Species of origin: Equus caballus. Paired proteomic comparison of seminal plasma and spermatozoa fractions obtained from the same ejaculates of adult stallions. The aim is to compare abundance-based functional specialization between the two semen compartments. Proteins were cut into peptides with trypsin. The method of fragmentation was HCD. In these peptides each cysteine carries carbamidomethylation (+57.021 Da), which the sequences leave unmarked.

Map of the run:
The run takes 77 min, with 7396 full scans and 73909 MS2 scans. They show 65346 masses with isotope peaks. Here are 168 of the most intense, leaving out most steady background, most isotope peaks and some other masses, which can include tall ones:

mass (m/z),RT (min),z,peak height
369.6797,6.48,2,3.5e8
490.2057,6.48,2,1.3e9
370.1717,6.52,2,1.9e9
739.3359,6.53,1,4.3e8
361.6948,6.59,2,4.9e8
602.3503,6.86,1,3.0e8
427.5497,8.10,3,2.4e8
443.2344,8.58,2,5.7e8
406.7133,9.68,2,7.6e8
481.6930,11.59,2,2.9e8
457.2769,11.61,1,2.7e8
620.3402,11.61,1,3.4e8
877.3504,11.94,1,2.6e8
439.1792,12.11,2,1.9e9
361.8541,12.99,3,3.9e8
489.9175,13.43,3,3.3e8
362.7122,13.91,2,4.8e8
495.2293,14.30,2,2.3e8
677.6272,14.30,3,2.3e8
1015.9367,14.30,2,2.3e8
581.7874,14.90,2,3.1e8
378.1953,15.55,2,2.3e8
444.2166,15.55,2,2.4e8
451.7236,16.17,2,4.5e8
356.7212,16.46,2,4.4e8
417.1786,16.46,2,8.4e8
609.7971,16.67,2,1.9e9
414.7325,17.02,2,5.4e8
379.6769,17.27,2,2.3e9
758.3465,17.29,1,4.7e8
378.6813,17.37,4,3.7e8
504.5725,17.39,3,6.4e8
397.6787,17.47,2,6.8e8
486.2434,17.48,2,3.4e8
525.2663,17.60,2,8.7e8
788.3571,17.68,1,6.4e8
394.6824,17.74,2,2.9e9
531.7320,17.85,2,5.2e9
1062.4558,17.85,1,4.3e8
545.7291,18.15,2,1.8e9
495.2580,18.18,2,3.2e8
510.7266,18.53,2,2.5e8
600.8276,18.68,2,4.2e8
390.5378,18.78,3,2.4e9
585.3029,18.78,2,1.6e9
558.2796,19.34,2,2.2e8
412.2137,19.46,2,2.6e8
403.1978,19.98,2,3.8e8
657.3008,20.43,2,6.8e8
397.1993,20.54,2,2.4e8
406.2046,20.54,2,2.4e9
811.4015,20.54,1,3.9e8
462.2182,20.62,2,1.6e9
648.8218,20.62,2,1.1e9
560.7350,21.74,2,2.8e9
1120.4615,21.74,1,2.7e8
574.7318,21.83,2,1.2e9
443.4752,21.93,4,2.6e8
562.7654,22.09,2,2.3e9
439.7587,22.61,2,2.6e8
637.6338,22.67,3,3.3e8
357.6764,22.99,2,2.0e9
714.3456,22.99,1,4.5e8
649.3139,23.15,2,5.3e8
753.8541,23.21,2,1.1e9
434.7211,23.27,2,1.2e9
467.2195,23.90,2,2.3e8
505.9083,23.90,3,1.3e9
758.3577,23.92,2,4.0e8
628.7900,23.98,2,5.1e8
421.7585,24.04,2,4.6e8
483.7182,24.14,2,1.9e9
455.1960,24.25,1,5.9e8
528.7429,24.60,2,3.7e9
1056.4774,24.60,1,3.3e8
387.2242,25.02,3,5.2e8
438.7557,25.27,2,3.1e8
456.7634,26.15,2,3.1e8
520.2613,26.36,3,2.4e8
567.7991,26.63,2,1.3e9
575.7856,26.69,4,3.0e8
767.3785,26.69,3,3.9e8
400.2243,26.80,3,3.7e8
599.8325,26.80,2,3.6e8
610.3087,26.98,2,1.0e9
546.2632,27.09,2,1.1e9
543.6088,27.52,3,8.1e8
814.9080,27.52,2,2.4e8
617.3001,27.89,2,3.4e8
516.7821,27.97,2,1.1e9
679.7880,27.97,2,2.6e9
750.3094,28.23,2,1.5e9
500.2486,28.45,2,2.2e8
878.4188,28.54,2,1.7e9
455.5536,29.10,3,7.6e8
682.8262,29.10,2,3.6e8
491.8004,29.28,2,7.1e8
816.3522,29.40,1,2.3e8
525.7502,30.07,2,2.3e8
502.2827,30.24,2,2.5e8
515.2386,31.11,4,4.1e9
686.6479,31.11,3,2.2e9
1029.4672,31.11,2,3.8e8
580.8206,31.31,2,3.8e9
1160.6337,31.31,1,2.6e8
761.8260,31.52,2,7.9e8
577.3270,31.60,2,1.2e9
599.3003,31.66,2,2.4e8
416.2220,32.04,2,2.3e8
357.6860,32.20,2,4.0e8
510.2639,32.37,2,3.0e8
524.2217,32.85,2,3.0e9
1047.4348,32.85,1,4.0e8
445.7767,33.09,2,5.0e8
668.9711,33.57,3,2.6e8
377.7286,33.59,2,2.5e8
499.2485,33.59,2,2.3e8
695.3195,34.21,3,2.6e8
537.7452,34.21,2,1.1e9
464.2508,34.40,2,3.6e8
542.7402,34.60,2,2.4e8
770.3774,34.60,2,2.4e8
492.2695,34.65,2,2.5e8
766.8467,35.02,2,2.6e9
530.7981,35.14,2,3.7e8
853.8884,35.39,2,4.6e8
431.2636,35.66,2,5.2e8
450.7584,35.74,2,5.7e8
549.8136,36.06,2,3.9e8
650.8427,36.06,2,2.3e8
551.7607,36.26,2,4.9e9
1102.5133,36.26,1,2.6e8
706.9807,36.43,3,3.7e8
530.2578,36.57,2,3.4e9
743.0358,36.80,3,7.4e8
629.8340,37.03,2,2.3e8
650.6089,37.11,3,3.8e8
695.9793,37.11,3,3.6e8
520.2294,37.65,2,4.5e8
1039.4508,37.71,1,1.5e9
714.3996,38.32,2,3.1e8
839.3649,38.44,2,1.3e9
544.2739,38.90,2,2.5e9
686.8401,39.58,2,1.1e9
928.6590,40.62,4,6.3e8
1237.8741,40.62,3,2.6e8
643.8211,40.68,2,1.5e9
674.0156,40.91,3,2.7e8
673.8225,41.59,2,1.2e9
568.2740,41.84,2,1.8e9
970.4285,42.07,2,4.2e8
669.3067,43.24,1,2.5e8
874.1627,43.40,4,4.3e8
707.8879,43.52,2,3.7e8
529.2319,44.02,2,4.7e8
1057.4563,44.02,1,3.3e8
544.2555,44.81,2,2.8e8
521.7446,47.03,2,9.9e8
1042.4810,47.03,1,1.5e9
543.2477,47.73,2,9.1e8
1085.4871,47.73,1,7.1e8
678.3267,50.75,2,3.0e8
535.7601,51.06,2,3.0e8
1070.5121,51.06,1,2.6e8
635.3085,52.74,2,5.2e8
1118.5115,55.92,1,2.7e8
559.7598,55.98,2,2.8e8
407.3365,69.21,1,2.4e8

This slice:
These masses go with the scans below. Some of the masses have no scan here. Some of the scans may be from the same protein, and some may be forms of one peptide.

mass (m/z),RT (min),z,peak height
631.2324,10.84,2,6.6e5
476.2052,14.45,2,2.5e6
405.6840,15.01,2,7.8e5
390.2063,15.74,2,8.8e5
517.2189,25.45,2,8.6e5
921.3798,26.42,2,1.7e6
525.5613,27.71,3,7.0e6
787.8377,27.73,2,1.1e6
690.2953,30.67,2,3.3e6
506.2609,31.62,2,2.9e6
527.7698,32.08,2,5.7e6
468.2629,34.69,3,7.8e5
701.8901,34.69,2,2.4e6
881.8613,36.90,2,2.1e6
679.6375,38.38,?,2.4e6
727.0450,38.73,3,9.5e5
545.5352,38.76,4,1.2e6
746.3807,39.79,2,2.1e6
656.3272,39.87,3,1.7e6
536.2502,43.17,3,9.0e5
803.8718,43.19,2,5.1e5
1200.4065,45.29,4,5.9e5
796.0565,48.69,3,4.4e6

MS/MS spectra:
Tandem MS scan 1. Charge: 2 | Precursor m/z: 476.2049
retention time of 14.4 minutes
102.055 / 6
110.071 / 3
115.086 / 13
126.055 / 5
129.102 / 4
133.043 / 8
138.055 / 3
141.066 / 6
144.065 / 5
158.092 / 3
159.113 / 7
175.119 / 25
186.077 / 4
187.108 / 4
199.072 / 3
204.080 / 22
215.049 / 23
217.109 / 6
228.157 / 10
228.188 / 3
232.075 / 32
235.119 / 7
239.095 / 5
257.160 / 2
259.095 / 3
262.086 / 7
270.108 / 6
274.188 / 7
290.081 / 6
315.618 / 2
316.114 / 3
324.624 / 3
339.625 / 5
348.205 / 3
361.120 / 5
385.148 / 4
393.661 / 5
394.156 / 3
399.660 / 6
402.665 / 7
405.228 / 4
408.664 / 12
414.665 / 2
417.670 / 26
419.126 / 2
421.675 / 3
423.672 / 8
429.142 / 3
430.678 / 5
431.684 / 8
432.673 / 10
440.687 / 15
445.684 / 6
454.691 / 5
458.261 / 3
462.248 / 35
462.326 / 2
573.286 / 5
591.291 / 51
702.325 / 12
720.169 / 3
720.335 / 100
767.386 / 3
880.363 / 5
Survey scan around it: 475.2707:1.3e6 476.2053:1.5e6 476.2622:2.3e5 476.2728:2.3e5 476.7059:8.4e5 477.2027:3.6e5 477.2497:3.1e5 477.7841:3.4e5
Best candidate: ACEEGMVR
ID confidence: 99%
Protein: Prostate and testis expressed 2 (A0A3Q2HFM4)
Peak identities: 102.055 imm. E, 133.043 imm. C(cam), 158.092 y1-NH3, 175.119 y1, 204.080 a2, 232.075 b2, 257.160 y2-NH3, 262.086 int. CE-CO, 274.188 y2, 290.081 int. CE, 316.114 int. EEG, 361.120 b3, 405.228 y3, 419.126 int. CEE, 431.684 y7-H2O(2+), 440.687 y7(2+), 462.248 y4, 573.286 y5-H2O, 591.291 y5, 702.325 y6-H2O, 720.335 y6, 880.363 y7

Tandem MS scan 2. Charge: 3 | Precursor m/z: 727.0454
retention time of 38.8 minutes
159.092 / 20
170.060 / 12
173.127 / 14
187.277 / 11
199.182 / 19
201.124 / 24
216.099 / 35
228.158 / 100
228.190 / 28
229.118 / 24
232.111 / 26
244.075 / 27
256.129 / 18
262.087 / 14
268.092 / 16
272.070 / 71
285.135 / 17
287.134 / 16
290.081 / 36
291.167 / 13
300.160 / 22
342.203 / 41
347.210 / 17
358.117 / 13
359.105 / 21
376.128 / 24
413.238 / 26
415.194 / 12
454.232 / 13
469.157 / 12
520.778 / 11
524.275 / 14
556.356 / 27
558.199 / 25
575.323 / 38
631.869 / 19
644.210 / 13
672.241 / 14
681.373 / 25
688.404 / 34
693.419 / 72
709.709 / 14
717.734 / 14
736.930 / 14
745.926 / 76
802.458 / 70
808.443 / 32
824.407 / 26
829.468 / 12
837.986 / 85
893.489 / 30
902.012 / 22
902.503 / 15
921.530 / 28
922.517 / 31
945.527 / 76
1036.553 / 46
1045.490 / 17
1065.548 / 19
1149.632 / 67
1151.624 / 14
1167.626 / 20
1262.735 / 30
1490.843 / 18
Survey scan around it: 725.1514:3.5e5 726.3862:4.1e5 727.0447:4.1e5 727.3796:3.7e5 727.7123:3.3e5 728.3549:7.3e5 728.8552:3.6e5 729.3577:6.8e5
Best candidate: ECSQALDLILDIDHGRPVK
ID confidence: 99%
Protein: 1-alkyl-2-acetylglycerophosphocholine esterase (PLA2G7, A0A9L0S6X4)
Peak identities: 201.124 int. LD-CO, 216.099 int. SQ, 229.118 int. LD, 262.087 a2, 272.070 b2-H2O, 287.134 int. SQA, 290.081 b2, 342.203 int. LDL, 347.210 y6(2+), 358.117 int. CSQ-H2O, 359.105 b3-H2O, 376.128 int. CSQ, 413.238 int. ALDL, 556.356 y5, 558.199 b5-H2O, 575.323 y10(2+), 631.869 y11(2+), 688.404 y12(2+), 693.419 y6, 745.926 y13(2+), 802.458 y14(2+), 808.443 y7, 829.468 y15-NH3(2+), 837.986 y15(2+), 893.489 y16-NH3(2+), 902.012 y16(2+), 921.530 y8, 945.527 y17(2+), 1036.553 y9, 1149.632 y10, 1262.735 y11, 1490.843 y13

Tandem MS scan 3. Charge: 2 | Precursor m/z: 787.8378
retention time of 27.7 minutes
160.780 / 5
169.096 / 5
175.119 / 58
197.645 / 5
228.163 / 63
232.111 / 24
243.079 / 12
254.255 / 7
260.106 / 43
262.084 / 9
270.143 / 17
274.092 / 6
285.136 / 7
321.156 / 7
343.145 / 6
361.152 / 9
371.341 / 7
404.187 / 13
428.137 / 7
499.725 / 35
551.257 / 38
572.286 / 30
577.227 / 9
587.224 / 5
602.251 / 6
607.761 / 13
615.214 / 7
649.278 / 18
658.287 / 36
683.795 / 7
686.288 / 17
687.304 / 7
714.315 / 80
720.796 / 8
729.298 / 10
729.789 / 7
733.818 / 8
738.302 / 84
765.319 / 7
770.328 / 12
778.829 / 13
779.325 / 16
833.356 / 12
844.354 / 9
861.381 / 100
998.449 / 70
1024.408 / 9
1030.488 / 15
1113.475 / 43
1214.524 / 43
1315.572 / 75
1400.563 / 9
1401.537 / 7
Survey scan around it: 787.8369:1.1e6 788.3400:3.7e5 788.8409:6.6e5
Best candidate: VCTTDHFYFNDR
ID confidence: 99%
Protein: Prostate and testis expressed 2 (A0A3Q2HFM4)
Peak identities: 175.119 y1, 232.111 a2, 260.106 b2, 262.084 int. CT, 285.136 int. HF, 343.145 b3-H2O, 361.152 b3, 404.187 y3, 499.725 y7(2+), 551.257 y4, 577.227 b5, 607.761 y9(2+), 649.278 y10-H2O(2+), 658.287 y10(2+), 714.315 y5, 729.298 y11-H2O(2+), 729.789 y11-NH3(2+), 738.302 y11(2+), 778.829 precursor-H2O(2+), 779.325 precursor-NH3(2+), 844.354 y6-NH3, 861.381 y6, 998.449 y7, 1024.408 b8, 1113.475 y8, 1214.524 y9, 1315.572 y10, 1400.563 b11

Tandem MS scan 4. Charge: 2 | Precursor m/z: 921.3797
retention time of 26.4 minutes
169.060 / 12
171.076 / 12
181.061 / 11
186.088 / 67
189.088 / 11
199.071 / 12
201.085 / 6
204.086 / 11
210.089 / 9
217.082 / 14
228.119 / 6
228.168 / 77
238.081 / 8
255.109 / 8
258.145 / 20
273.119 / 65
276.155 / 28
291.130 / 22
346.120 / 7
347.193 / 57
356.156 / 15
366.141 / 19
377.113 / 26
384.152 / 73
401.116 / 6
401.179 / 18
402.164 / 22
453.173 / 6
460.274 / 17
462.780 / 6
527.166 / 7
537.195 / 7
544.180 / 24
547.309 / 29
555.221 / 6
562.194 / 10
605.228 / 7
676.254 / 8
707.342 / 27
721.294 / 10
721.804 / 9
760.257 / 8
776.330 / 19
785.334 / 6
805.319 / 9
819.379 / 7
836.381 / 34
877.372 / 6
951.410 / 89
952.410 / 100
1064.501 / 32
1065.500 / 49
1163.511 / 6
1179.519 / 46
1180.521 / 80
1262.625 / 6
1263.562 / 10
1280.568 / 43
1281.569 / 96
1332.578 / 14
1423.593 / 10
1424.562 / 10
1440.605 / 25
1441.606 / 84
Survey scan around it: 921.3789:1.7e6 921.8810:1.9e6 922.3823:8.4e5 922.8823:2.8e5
Best candidate: ESGQCTDIDECSLAEK
ID confidence: 99%
Protein: protein disulfide-isomerase (CRELD2, H9H012)
Peak identities: 186.088 int. GQ, 189.088 a2, 199.071 b2-H2O, 201.085 int. AE, 217.082 b2, 255.109 int. SGQ-H2O, 258.145 y2-H2O, 273.119 int. SGQ, 276.155 y2, 346.120 int. GQC, 347.193 y3, 377.113 int. CTD, 384.152 b4-H2O, 402.164 b4, 460.274 y4, 544.180 b5-H2O, 547.309 y5, 562.194 b5, 707.342 y6, 760.257 b7-H2O, 776.330 y13-NH3(2+), 836.381 y7, 951.410 y8, 952.410 y8+i, 1064.501 y9, 1179.519 y10, 1280.568 y11, 1440.605 y12

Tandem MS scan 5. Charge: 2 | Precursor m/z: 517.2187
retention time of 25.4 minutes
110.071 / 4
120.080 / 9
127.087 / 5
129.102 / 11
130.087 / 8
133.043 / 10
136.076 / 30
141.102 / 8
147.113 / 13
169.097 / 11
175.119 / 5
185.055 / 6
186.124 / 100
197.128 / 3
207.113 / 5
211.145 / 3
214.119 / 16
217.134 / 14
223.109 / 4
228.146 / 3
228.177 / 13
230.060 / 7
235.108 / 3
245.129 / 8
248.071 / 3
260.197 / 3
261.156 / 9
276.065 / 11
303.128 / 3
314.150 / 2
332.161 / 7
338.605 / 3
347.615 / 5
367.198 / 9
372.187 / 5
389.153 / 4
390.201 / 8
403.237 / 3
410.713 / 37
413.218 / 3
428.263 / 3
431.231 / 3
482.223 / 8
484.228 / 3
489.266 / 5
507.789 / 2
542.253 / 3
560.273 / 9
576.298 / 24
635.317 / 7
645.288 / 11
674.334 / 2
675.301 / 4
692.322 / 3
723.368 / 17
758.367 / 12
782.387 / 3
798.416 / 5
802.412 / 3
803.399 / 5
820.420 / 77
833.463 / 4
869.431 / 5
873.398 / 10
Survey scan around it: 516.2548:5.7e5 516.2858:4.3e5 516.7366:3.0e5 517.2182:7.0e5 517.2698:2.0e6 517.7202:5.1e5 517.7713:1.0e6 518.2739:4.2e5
Best candidate: CDLYDGYK
ID confidence: 99%
Protein: Prostate and testis expressed 2 (A0A3Q2HFM4)
Peak identities: 129.102 y1-H2O, 130.087 y1-NH3, 133.043 a1, 136.076 imm. Y, 147.113 y1, 248.071 a2, 276.065 b2, 367.198 y3, 389.153 b3, 482.223 y4, 645.288 y5, 758.367 y6, 873.398 y7
Probable second peptide in the scan: NVPFSVENK, 2+, precursor 517.27. Ions: 214.119 b2, 261.156 y2, 390.201 y3, 489.266 y4, 576.298 y5, 723.368 y6, 820.420 y7

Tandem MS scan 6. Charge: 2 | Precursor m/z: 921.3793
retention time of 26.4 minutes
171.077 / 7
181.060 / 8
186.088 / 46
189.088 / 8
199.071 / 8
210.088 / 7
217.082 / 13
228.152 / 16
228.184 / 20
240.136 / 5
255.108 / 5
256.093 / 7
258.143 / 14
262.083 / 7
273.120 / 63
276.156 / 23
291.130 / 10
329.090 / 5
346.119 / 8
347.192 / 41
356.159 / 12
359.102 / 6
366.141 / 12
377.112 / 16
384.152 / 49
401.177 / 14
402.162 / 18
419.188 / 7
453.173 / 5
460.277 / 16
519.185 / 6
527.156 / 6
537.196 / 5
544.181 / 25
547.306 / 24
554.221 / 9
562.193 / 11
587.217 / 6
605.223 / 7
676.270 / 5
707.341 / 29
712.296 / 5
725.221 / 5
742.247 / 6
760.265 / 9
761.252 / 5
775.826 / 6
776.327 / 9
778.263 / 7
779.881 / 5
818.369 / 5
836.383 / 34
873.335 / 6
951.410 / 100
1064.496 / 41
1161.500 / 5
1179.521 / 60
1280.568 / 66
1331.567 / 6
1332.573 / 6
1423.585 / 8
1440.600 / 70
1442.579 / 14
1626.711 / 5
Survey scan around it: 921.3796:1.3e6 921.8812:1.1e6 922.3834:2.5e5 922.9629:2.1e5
The same precursor as scan 4 and at about the same time. Recurring here: that scan's y5, y6, y7, y8, y9, y10, y11 and y12.
Best candidate: ESGQCTDIDECSLAEK
ID confidence: 99%
Protein: protein disulfide-isomerase (CRELD2, H9H012)
Peak identities: 186.088 int. GQ, 189.088 a2, 199.071 b2-H2O, 217.082 b2, 255.108 int. SGQ-H2O, 256.093 b3-H2O, 258.143 y2-H2O, 273.120 int. SGQ, 276.156 y2, 346.119 int. GQC, 347.192 y3, 359.102 int. CTD-H2O, 377.112 int. CTD, 384.152 b4-H2O, 402.162 b4, 460.277 y4, 544.181 b5-H2O, 547.306 y5, 562.193 b5, 707.341 y6, 712.296 y12-NH3(2+), 775.826 y13-H2O(2+), 776.327 y13-NH3(2+), 778.263 b7, 818.369 y7-H2O, 836.383 y7, 873.335 b8-H2O, 951.410 y8, 1064.496 y9, 1161.500 y10-H2O, 1179.521 y10, 1280.568 y11, 1423.585 y12-NH3, 1440.600 y12

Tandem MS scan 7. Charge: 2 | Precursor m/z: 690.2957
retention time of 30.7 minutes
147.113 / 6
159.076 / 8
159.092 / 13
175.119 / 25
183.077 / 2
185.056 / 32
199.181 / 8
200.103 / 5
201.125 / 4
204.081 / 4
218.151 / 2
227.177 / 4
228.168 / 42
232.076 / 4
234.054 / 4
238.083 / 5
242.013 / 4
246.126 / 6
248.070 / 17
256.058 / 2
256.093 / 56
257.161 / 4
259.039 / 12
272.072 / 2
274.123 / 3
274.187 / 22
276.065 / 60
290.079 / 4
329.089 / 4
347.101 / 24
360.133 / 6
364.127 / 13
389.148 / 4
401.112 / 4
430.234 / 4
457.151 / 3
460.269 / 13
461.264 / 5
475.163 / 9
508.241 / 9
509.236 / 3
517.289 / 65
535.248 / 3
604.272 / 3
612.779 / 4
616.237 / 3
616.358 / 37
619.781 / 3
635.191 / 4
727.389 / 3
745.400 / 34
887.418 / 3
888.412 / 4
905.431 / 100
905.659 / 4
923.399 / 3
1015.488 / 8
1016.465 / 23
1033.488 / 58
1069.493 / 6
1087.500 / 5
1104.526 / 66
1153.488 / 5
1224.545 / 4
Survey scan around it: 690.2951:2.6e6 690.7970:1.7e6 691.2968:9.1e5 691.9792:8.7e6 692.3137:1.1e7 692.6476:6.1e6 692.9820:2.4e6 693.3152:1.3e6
Best candidate: DCAQCEVGWVR
ID confidence: 99%
Protein: protein disulfide-isomerase (CRELD2, H9H012)
Peak identities: 159.092 imm. W, 175.119 y1, 200.103 int. AQ, 204.081 int. CA-CO, 232.076 int. CA, 248.070 a2, 257.161 y2-NH3, 272.072 int. CE-H2O, 274.187 y2, 276.065 b2, 290.079 int. CE, 329.089 b3-H2O, 347.101 b3, 360.133 int. CAQ, 389.148 int. CEV, 457.151 b4-H2O, 460.269 y3, 475.163 b4, 508.241 y8-H2O(2+), 517.289 y4, 616.358 y5, 635.191 b5, 727.389 y6-H2O, 745.400 y6, 887.418 y7-H2O, 905.431 y7, 1015.488 y8-H2O, 1016.465 y8-NH3, 1033.488 y8, 1087.500 y9-NH3, 1104.526 y9

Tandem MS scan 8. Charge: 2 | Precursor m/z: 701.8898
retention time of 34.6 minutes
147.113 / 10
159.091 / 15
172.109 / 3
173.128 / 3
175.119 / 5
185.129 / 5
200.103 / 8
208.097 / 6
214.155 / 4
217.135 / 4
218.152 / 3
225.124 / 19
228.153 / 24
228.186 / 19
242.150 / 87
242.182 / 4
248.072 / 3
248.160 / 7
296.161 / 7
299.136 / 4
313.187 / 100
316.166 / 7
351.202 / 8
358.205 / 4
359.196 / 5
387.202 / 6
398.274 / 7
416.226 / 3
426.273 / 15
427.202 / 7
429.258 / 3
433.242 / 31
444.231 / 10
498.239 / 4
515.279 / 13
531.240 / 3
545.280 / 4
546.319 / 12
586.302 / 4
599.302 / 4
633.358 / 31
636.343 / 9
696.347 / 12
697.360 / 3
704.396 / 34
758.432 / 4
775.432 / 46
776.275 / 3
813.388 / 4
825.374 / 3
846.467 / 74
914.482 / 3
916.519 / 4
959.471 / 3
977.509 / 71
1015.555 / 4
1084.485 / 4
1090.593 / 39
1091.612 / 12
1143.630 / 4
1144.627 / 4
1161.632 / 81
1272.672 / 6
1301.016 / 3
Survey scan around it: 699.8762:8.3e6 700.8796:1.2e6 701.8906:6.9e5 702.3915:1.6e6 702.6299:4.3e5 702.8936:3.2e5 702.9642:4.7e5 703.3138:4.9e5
Best candidate: IQALMAAASLGQTK
ID confidence: 99%
Protein: 1-alkyl-2-acetylglycerophosphocholine esterase (PLA2G7, A0A9L0S6X4)
Peak identities: 147.113 y1, 172.109 int. QA-CO, 185.129 int. AL, 200.103 int. QA, 214.155 a2, 225.124 b2-NH3, 242.150 b2, 248.160 y2, 296.161 b3-NH3, 313.187 b3, 316.166 int. ALM, 358.205 y3-H2O, 359.196 y3-NH3, 398.274 a4, 426.273 b4, 433.242 y4, 444.231 int. QALM, 546.319 y5, 633.358 y6, 636.343 y13-H2O(2+), 704.396 y7, 775.432 y8, 846.467 y9, 977.509 y10, 1090.593 y11, 1143.630 y12-H2O, 1144.627 y12-H2O+i, 1161.632 y12, 1272.672 y13-NH3

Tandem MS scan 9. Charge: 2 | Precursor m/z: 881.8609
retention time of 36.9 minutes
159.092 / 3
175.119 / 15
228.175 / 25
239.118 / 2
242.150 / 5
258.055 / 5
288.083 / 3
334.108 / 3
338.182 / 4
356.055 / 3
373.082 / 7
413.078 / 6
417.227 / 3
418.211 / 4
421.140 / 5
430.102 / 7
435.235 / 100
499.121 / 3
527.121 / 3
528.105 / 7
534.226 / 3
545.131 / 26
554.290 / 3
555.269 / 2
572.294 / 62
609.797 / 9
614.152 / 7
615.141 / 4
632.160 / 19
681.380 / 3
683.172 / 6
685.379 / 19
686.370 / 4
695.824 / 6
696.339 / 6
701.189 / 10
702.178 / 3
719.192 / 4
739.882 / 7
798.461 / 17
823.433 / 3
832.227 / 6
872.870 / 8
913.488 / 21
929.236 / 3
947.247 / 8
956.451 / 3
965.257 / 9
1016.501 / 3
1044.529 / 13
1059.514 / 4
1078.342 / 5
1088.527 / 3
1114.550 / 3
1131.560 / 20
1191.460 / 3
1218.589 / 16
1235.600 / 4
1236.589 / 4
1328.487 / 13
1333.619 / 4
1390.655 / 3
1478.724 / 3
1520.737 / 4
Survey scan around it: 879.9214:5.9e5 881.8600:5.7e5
Best candidate: CN(-nh3)DGDSSMDLIHPYR
ID confidence: 75%
Protein: Prostate and testis expressed 2 (A0A3Q2HFM4), if the peptide is right
Peak identities: 175.119 y1, 258.055 b2, 288.083 int. DGD, 334.108 int. SMD, 338.182 y2, 356.055 b3-NH3, 373.082 b3, 413.078 b4-NH3, 417.227 y3-H2O, 418.211 y3-NH3, 421.140 int. DSSM, 430.102 b4, 435.235 y3, 527.121 b5-H2O, 528.105 b5-NH3, 545.131 b5, 555.269 y4-NH3, 572.294 y4, 609.797 y10(2+), 614.152 b6-H2O, 615.141 b6-NH3, 632.160 b6, 685.379 y5, 695.824 y12(2+), 701.189 b7-H2O, 719.192 b7, 798.461 y6, 832.227 b8-H2O, 913.488 y7, 947.247 b9-H2O, 965.257 b9, 1044.529 y8, 1078.342 b10, 1131.560 y9, 1218.589 y10, 1328.487 b12, 1333.619 y11

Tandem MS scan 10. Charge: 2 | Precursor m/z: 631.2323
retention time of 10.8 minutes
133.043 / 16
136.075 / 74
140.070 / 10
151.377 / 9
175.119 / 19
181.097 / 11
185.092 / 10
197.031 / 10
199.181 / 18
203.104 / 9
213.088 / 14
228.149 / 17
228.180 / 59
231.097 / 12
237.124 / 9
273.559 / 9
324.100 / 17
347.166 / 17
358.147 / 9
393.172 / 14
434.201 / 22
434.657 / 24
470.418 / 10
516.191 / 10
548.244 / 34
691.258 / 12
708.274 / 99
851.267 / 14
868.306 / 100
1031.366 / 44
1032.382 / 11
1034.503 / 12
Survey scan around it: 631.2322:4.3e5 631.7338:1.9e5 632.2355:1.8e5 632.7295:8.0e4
Best candidate: ETYCCNSGDR
ID confidence: 99%
Protein: Prostate and testis expressed 2 (A0A3Q2HFM4)
Peak identities: 133.043 imm. C(cam), 136.075 imm. Y, 175.119 y1, 203.104 a2, 213.088 b2-H2O, 231.097 b2, 324.100 int. YC, 347.166 y3, 434.201 y4, 434.657 y7(2+), 516.191 y8(2+), 548.244 y5, 691.258 y6-NH3, 708.274 y6, 851.267 y7-NH3, 868.306 y7, 1031.366 y8

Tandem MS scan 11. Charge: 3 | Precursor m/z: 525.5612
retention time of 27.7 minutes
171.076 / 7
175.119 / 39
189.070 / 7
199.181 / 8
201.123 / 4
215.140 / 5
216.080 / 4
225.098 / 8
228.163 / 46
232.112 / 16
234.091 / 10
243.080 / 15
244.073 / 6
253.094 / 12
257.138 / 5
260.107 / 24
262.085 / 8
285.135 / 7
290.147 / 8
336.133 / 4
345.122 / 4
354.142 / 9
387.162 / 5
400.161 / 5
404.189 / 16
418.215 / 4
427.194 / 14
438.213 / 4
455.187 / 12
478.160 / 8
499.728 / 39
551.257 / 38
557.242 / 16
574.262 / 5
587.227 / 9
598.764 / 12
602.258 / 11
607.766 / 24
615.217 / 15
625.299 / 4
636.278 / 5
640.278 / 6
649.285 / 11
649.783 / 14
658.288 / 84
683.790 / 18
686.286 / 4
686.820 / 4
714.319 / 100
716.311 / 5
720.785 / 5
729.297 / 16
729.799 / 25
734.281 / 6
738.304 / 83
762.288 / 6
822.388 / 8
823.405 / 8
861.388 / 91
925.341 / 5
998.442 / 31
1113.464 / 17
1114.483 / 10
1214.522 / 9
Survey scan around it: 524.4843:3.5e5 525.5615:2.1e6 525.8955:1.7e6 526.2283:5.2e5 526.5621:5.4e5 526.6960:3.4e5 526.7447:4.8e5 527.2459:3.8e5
Same neutral mass as scan 3, at another charge and at about the same time. Shared peaks include that scan's y5, y6, y7, y7(2+), y9, y9(2+), y10(2+) and y11(2+).
Best candidate: VCTTDHFYFNDR
ID confidence: 99%
Protein: Prostate and testis expressed 2 (A0A3Q2HFM4)
Peak identities: 175.119 y1, 225.098 int. DH-CO, 232.112 a2, 234.091 int. CT-CO, 244.073 int. CT-H2O, 253.094 int. DH, 257.138 int. HF-CO, 260.107 b2, 262.085 int. CT, 285.135 int. HF, 290.147 y2, 336.133 int. TDH-H2O, 354.142 int. TDH, 387.162 y3-NH3, 400.161 int. DHF, 404.189 y3, 455.187 int. TTDH, 478.160 int. CTTD, 499.728 y7(2+), 551.257 y4, 557.242 y8(2+), 598.764 y9-H2O(2+), 607.766 y9(2+), 649.285 y10-H2O(2+), 649.783 y10-H2O(2+)+i, 658.288 y10(2+), 714.319 y5, 729.297 y11-H2O(2+), 729.799 y11-H2O(2+)+i, 738.304 y11(2+), 861.388 y6, 998.442 y7, 1214.522 y9

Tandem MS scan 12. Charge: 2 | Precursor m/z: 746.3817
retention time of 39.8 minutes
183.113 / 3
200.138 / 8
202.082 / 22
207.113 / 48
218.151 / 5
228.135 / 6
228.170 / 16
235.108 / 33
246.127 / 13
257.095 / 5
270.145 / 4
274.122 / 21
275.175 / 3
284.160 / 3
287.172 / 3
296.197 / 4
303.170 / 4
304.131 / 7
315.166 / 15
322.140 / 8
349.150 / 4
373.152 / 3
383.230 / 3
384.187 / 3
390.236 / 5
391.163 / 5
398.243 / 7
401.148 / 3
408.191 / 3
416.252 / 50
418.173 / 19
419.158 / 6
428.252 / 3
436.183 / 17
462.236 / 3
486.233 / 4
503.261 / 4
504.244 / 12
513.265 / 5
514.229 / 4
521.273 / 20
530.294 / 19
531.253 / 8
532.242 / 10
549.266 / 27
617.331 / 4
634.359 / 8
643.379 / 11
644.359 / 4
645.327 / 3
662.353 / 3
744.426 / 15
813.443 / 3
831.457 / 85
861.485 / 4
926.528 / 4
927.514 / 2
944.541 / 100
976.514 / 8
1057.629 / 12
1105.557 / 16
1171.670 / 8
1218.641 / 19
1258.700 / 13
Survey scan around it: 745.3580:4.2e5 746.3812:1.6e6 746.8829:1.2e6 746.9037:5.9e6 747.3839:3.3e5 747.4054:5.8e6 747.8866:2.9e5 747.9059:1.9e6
Best candidate: ICLEDNILMSGVK
ID confidence: 99%
Protein: FAM3 metabolism regulating signaling molecule C (LOC111771937, A0A9L0T3X5)
Peak identities: 228.170 y2-H2O, 246.127 a2, 274.122 b2, 390.236 y4, 503.261 y5-H2O, 504.244 y5-NH3, 521.273 y5, 617.331 y6-NH3, 634.359 y6, 861.485 y8, 976.514 y9, 1105.557 y10, 1218.641 y11
Probable second peptide in the scan: SFSNIISTLNPTAK, 2+, precursor 746.90. Ions: 218.151 y2, 235.108 b2, 322.140 b3, 416.252 y4, 436.183 b4, 530.294 y5, 549.266 b5, 643.379 y6, 662.353 b6, 744.426 y7, 831.457 y8, 944.541 y9, 1057.629 y10, 1171.670 y11, 1258.700 y12

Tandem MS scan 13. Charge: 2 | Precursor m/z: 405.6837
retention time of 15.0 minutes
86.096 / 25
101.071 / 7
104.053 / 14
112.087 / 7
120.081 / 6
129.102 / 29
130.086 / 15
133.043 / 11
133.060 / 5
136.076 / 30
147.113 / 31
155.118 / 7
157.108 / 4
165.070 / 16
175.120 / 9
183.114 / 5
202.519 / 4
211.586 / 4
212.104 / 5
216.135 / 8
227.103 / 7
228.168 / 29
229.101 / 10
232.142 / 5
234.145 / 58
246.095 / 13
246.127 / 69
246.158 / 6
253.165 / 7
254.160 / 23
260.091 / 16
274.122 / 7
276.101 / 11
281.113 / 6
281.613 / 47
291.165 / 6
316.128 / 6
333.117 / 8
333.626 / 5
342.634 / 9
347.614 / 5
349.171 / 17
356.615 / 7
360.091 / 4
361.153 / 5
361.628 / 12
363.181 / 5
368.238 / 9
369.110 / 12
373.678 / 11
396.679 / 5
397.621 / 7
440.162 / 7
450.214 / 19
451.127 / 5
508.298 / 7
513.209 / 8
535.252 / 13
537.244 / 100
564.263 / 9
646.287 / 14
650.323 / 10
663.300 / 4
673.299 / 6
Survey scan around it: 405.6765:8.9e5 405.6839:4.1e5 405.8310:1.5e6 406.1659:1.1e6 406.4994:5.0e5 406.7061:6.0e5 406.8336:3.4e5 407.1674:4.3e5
Best candidate: CLSSMGR
ID confidence: 99%
Protein: Prostate and testis expressed 2 (A0A3Q2HFM4)
Peak identities: 86.096 imm. L/I, 104.053 imm. M, 112.087 imm. R-NH3, 133.043 a1, 157.108 y1-H2O, 175.120 y1, 232.142 y2, 246.127 a2, 274.122 b2, 276.101 int. SMG, 361.153 b3, 363.181 y3, 396.679 precursor-H2O(2+), 450.214 y4, 537.244 y5, 650.323 y6

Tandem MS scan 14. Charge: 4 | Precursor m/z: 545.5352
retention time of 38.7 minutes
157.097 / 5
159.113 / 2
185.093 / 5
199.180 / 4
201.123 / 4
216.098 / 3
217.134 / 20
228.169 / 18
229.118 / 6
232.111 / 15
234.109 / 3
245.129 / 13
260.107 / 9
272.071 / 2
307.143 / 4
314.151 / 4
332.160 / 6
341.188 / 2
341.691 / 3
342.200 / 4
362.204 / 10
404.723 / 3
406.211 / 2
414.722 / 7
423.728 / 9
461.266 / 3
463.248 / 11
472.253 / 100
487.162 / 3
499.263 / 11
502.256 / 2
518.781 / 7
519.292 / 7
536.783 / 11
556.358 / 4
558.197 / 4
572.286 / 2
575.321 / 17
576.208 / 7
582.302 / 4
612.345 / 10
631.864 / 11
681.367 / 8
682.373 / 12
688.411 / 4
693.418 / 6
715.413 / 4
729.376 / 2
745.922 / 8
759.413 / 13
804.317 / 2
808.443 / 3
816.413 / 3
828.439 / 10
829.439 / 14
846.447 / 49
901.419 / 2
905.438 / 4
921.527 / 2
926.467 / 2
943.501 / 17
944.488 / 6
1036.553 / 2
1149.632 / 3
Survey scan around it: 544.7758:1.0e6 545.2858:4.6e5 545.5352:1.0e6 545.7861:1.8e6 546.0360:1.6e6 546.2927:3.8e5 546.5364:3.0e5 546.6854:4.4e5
The same neutral mass as scan 2, in a different charge state and at about the same time. Recurring here: that scan's y7, y8, y9, y10, y10(2+), y11(2+), y12(2+) and y13(2+).
Best candidate: ECSQALDLILDIDHGRPVK
ID confidence: 99%
Protein: 1-alkyl-2-acetylglycerophosphocholine esterase (PLA2G7, A0A9L0S6X4)
Peak identities: 228.169 y2-H2O, 272.071 b2-H2O, 404.723 y7(2+), 461.266 y8(2+), 487.162 b4-H2O, 518.781 y9(2+), 556.358 y5, 558.197 b5-H2O, 575.321 y10(2+), 576.208 b5, 631.864 y11(2+), 688.411 y12(2+), 693.418 y6, 745.922 y13(2+), 804.317 b7, 808.443 y7, 921.527 y8, 1036.553 y9, 1149.632 y10

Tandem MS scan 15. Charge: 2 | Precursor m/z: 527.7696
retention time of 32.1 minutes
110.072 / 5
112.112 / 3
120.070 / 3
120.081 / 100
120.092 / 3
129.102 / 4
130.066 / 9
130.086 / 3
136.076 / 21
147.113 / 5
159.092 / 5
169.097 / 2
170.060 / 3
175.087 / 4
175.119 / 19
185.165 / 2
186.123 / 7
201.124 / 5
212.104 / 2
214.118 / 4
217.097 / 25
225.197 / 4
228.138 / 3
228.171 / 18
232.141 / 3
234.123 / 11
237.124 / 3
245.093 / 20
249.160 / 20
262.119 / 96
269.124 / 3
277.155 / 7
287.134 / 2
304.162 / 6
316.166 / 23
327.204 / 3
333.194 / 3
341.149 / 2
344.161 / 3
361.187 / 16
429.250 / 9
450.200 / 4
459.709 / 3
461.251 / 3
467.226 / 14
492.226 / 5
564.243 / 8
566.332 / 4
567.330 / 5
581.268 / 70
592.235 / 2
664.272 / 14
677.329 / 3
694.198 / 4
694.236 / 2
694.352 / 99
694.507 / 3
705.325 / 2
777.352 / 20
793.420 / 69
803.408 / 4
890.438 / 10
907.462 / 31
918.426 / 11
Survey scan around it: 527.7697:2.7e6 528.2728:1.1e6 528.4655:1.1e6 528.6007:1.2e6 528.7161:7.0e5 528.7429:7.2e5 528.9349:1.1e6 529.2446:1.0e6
Best candidate: FNVLNYER
ID confidence: 99%
Protein: Prostate and testis expressed 2 (A0A3Q2HFM4)
Peak identities: 120.081 imm. F, 136.076 imm. Y, 175.119 y1, 186.123 int. NV-CO, 214.118 int. NV, 234.123 a2, 245.093 b2-NH3, 262.119 b2, 287.134 y2-NH3, 304.162 y2, 327.204 int. NVL, 333.194 a3, 344.161 b3-NH3, 361.187 b3, 450.200 y3-NH3, 467.226 y3, 564.243 y4-NH3, 581.268 y4, 677.329 y5-NH3, 694.352 y5, 793.420 y6, 890.438 y7-NH3, 907.462 y7

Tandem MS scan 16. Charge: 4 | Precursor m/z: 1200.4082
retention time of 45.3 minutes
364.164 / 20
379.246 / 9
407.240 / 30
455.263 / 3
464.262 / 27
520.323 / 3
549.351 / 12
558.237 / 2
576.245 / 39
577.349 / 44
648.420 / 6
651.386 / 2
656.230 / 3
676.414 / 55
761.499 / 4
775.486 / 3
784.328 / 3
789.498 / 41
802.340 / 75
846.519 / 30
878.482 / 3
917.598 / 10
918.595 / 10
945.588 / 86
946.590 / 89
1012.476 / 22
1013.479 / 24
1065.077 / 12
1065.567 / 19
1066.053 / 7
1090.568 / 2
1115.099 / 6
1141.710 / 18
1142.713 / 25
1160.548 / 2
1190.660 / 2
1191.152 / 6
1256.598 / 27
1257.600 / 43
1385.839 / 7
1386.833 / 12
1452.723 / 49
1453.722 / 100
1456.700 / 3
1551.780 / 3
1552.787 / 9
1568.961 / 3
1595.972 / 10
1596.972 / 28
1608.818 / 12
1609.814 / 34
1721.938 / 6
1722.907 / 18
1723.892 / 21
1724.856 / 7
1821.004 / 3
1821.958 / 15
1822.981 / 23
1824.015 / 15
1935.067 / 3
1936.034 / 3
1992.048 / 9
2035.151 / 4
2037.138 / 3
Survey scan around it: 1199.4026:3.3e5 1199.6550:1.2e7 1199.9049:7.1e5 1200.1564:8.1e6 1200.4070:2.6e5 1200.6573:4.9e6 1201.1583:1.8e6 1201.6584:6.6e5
Best candidate: no peptide assigned
Several fragments fit a peptide of similar m/z: AVVHGIVLGVPVPFPIPEPDGCK, 2+, precursor 1199.15. Ions: 364.164 y3, 407.240 b4, 464.262 b5, 576.245 y5, 577.349 b6, 676.414 b7, 789.498 b8, 802.340 y7, 846.519 b9, 945.588 b10, 1012.476 y9, 1141.710 b12, 1256.598 y11, 1385.839 b14, 1452.723 y13, 1551.780 y14, 1595.972 b16, 1608.818 y15

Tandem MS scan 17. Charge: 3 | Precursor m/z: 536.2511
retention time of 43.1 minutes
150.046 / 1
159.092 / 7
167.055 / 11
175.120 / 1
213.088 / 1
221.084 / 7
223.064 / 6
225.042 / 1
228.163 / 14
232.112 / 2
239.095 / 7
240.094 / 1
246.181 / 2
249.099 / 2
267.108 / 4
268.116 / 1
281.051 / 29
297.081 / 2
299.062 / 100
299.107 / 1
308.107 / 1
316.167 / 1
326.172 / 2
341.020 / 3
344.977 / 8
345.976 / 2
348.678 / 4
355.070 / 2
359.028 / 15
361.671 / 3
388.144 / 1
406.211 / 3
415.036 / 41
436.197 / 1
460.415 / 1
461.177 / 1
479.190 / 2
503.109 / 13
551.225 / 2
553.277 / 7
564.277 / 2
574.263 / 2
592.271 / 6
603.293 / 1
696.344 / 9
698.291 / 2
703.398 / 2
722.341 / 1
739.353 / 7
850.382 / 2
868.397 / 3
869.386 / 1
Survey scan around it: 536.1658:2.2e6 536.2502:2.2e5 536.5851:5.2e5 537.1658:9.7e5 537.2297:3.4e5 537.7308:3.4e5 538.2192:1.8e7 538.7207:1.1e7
Best candidate: EHPDLFEWFCVK
ID confidence: 99%
Protein: protein disulfide-isomerase (CRELD2, H9H012)
Peak identities: 159.092 imm. W, 240.094 b4(2+), 246.181 y2, 249.099 b2-H2O, 267.108 b2, 361.671 y5-NH3(2+), 406.211 y3, 461.177 b4-H2O, 479.190 b4, 553.277 y4, 564.277 a5, 574.263 b5-H2O, 592.271 b5, 722.341 y5-NH3, 739.353 b6, 850.382 b7-H2O, 868.397 b7

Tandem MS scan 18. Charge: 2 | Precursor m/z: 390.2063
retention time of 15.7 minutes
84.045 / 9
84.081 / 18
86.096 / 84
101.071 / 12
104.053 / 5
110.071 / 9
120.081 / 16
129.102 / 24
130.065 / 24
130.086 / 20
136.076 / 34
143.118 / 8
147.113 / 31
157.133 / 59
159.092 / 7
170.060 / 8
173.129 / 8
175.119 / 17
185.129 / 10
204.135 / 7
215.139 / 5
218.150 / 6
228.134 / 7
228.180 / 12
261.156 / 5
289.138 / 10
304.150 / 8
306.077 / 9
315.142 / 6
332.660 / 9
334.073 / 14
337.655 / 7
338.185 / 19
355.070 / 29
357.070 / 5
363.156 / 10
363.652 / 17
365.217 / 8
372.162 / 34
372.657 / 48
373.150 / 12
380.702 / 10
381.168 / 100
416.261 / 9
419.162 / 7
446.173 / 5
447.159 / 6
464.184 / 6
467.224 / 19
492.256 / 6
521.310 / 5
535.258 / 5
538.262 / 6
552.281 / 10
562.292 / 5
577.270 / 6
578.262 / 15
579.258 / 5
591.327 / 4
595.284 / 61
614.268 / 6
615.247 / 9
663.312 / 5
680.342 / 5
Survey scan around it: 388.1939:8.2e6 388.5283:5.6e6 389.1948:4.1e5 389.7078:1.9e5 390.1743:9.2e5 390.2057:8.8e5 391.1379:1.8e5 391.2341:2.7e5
Best candidate: AIGGGNYK
ID confidence: 90%
Protein: ATP-dependent RNA helicase (DDX1, A0A5F5PUY6)
Peak identities: 84.081 imm. K-NH3, 86.096 imm. L/I, 129.102 y1-H2O, 130.086 y1-NH3, 136.076 imm. Y, 147.113 y1, 157.133 a2, 185.129 b2, 228.134 int. IGG, 338.185 b5-H2O, 538.262 y5, 578.262 y6-NH3, 595.284 y6

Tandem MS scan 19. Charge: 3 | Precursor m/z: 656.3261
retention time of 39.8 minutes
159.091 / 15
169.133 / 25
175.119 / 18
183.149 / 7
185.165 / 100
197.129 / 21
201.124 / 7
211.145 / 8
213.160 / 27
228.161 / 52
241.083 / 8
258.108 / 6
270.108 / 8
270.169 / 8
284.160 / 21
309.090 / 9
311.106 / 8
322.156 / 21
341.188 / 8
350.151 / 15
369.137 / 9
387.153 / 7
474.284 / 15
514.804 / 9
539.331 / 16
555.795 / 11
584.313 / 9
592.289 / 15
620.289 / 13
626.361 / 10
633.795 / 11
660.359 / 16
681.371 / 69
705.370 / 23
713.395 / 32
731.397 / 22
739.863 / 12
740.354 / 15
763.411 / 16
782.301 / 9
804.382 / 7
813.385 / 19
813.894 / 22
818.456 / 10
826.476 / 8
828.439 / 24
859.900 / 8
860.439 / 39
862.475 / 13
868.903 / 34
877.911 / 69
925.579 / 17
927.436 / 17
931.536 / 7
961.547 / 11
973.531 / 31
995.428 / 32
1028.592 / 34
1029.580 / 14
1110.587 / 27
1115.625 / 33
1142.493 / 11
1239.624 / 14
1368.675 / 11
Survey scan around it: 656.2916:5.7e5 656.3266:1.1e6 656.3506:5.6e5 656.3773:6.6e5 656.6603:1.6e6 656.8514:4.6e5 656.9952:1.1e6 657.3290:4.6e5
Best candidate: LVEEQEEHLEAWWLR
ID confidence: 99%
Protein: protein disulfide-isomerase (CRELD2, H9H012)
Peak identities: 159.091 imm. W, 175.119 y1, 185.165 a2, 213.160 b2, 258.108 int. EQ, 369.137 int. EEQ-H2O, 387.153 int. EEQ, 474.284 y3, 555.795 y8(2+), 660.359 y4, 731.397 y5, 739.863 y11-H2O(2+), 740.354 y11-NH3(2+), 804.382 y12-H2O(2+), 813.385 y12(2+), 813.894 y12(2+)+i, 860.439 y6, 868.903 y13-H2O(2+), 877.911 y13(2+), 927.436 y14(2+), 973.531 y7, 1110.587 y8, 1239.624 y9, 1368.675 y10
Probable second peptide in the scan: RFDGSGPYDFLSSPPLGR, 3+, precursor 656.66. Ions: 539.331 y5, 626.361 y6, 713.395 y7, 826.476 y8, 1142.493 b10

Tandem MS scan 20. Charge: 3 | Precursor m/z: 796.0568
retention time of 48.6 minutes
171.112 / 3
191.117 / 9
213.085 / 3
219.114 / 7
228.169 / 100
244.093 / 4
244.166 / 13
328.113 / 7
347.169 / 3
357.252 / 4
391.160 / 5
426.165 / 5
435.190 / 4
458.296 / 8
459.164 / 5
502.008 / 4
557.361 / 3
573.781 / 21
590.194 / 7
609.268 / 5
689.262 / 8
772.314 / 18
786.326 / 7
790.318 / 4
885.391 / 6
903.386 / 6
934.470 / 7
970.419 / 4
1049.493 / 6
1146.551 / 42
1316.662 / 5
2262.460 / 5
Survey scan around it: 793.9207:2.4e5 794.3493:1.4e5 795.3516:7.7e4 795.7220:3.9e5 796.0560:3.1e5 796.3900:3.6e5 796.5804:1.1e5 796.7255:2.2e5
Best candidate: no peptide assigned

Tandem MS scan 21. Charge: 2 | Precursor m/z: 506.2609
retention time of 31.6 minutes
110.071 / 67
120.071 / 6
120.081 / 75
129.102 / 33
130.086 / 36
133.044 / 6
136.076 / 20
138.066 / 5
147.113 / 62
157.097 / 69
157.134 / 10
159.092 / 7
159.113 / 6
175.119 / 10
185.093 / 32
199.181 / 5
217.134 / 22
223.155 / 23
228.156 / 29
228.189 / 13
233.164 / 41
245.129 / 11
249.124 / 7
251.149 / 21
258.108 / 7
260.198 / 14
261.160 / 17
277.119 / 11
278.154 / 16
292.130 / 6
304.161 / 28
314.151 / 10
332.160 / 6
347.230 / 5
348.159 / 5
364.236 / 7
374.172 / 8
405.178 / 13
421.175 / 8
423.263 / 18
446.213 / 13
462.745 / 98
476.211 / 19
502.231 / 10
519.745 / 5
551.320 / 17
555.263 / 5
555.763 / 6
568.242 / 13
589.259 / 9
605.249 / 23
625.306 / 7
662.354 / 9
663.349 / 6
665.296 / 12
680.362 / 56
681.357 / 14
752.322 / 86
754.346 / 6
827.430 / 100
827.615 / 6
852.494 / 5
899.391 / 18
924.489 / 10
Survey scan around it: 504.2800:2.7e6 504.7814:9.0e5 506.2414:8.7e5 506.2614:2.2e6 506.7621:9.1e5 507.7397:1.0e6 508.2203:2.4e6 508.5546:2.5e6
Best candidate: SPFEQYIK
ID confidence: 99%
Protein: FAM3 metabolism regulating signaling molecule C (LOC111771937, A0A9L0T3X5)
Peak identities: 120.081 imm. F, 129.102 y1-H2O, 130.086 y1-NH3, 136.076 imm. Y, 147.113 y1, 157.097 a2, 185.093 b2, 217.134 int. PF-CO, 245.129 int. PF, 249.124 int. FE-CO, 258.108 int. EQ, 260.198 y2, 277.119 int. FE, 292.130 int. QY, 314.151 b3-H2O, 332.160 b3, 374.172 int. PFE, 405.178 int. FEQ, 421.175 int. EQY, 423.263 y3, 462.745 y7(2+), 502.231 int. PFEQ, 551.320 y4, 568.242 int. FEQY, 589.259 b5, 662.354 y5-H2O, 665.296 int. PFEQY, 680.362 y5, 752.322 b6, 827.430 y6, 924.489 y7

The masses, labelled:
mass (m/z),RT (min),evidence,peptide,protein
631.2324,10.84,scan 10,ETYCCNSGDR,Prostate and testis expressed 2 (A0A3Q2HFM4)
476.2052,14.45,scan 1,ACEEGMVR,Prostate and testis expressed 2 (A0A3Q2HFM4)
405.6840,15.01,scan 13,CLSSMGR,Prostate and testis expressed 2 (A0A3Q2HFM4)
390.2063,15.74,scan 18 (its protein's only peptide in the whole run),AIGGGNYK,DDX1 (rests on one peptide)
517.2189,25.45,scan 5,CDLYDGYK,Prostate and testis expressed 2 (A0A3Q2HFM4)
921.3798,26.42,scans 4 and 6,ESGQCTDIDECSLAEK,CRELD2
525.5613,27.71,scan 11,VCTTDHFYFNDR,Prostate and testis expressed 2 (A0A3Q2HFM4)
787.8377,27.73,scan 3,VCTTDHFYFNDR,Prostate and testis expressed 2 (A0A3Q2HFM4)
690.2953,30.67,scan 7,DCAQCEVGWVR,CRELD2
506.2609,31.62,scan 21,SPFEQYIK,FAM3 metabolism regulating signaling molecule C (A0A9L0T3X5)
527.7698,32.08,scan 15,FNVLNYER,Prostate and testis expressed 2 (A0A3Q2HFM4)
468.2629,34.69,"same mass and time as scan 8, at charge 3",IQALMAAASLGQTK,PLA2G7
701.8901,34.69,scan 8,IQALMAAASLGQTK,PLA2G7
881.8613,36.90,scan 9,CN(-nh3)DGDSSMDLIHPYR (uncertain),"Prostate and testis expressed 2 (A0A3Q2HFM4), if the peptide is right"
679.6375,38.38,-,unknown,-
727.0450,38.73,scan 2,ECSQALDLILDIDHGRPVK,PLA2G7
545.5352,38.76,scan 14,ECSQALDLILDIDHGRPVK,PLA2G7
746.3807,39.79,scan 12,ICLEDNILMSGVK,FAM3 metabolism regulating signaling molecule C (A0A9L0T3X5)
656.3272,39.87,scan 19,LVEEQEEHLEAWWLR,CRELD2
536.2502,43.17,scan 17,EHPDLFEWFCVK,CRELD2
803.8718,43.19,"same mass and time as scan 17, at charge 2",EHPDLFEWFCVK,CRELD2
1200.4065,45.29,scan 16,unknown,-
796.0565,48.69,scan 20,unknown,-

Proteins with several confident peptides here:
- Scans 1, 3, 5, 10, 11, 13 and 15: 6 peptides of Prostate and testis expressed 2 (A0A3Q2HFM4). These scans cover residues 37-51, 55-74, 90-97 and 105-114 of its 140 residues. Scan 9 may belong here too.
- Scans 2, 8 and 14: 2 peptides of 1-alkyl-2-acetylglycerophosphocholine esterase (PLA2G7, A0A9L0S6X4). These scans cover residues 110-123 and 297-315 of its 512 residues.
- Scans 4, 6, 7, 17 and 19: 4 peptides of protein disulfide-isomerase (CRELD2, H9H012). These scans cover residues 95-109, 113-124, 215-225 and 286-301 of its 413 residues.
- Scans 12 and 21: 2 peptides of FAM3 metabolism regulating signaling molecule C (LOC111771937, A0A9L0T3X5). These scans cover residues 75-87 and 184-191 of its 217 residues.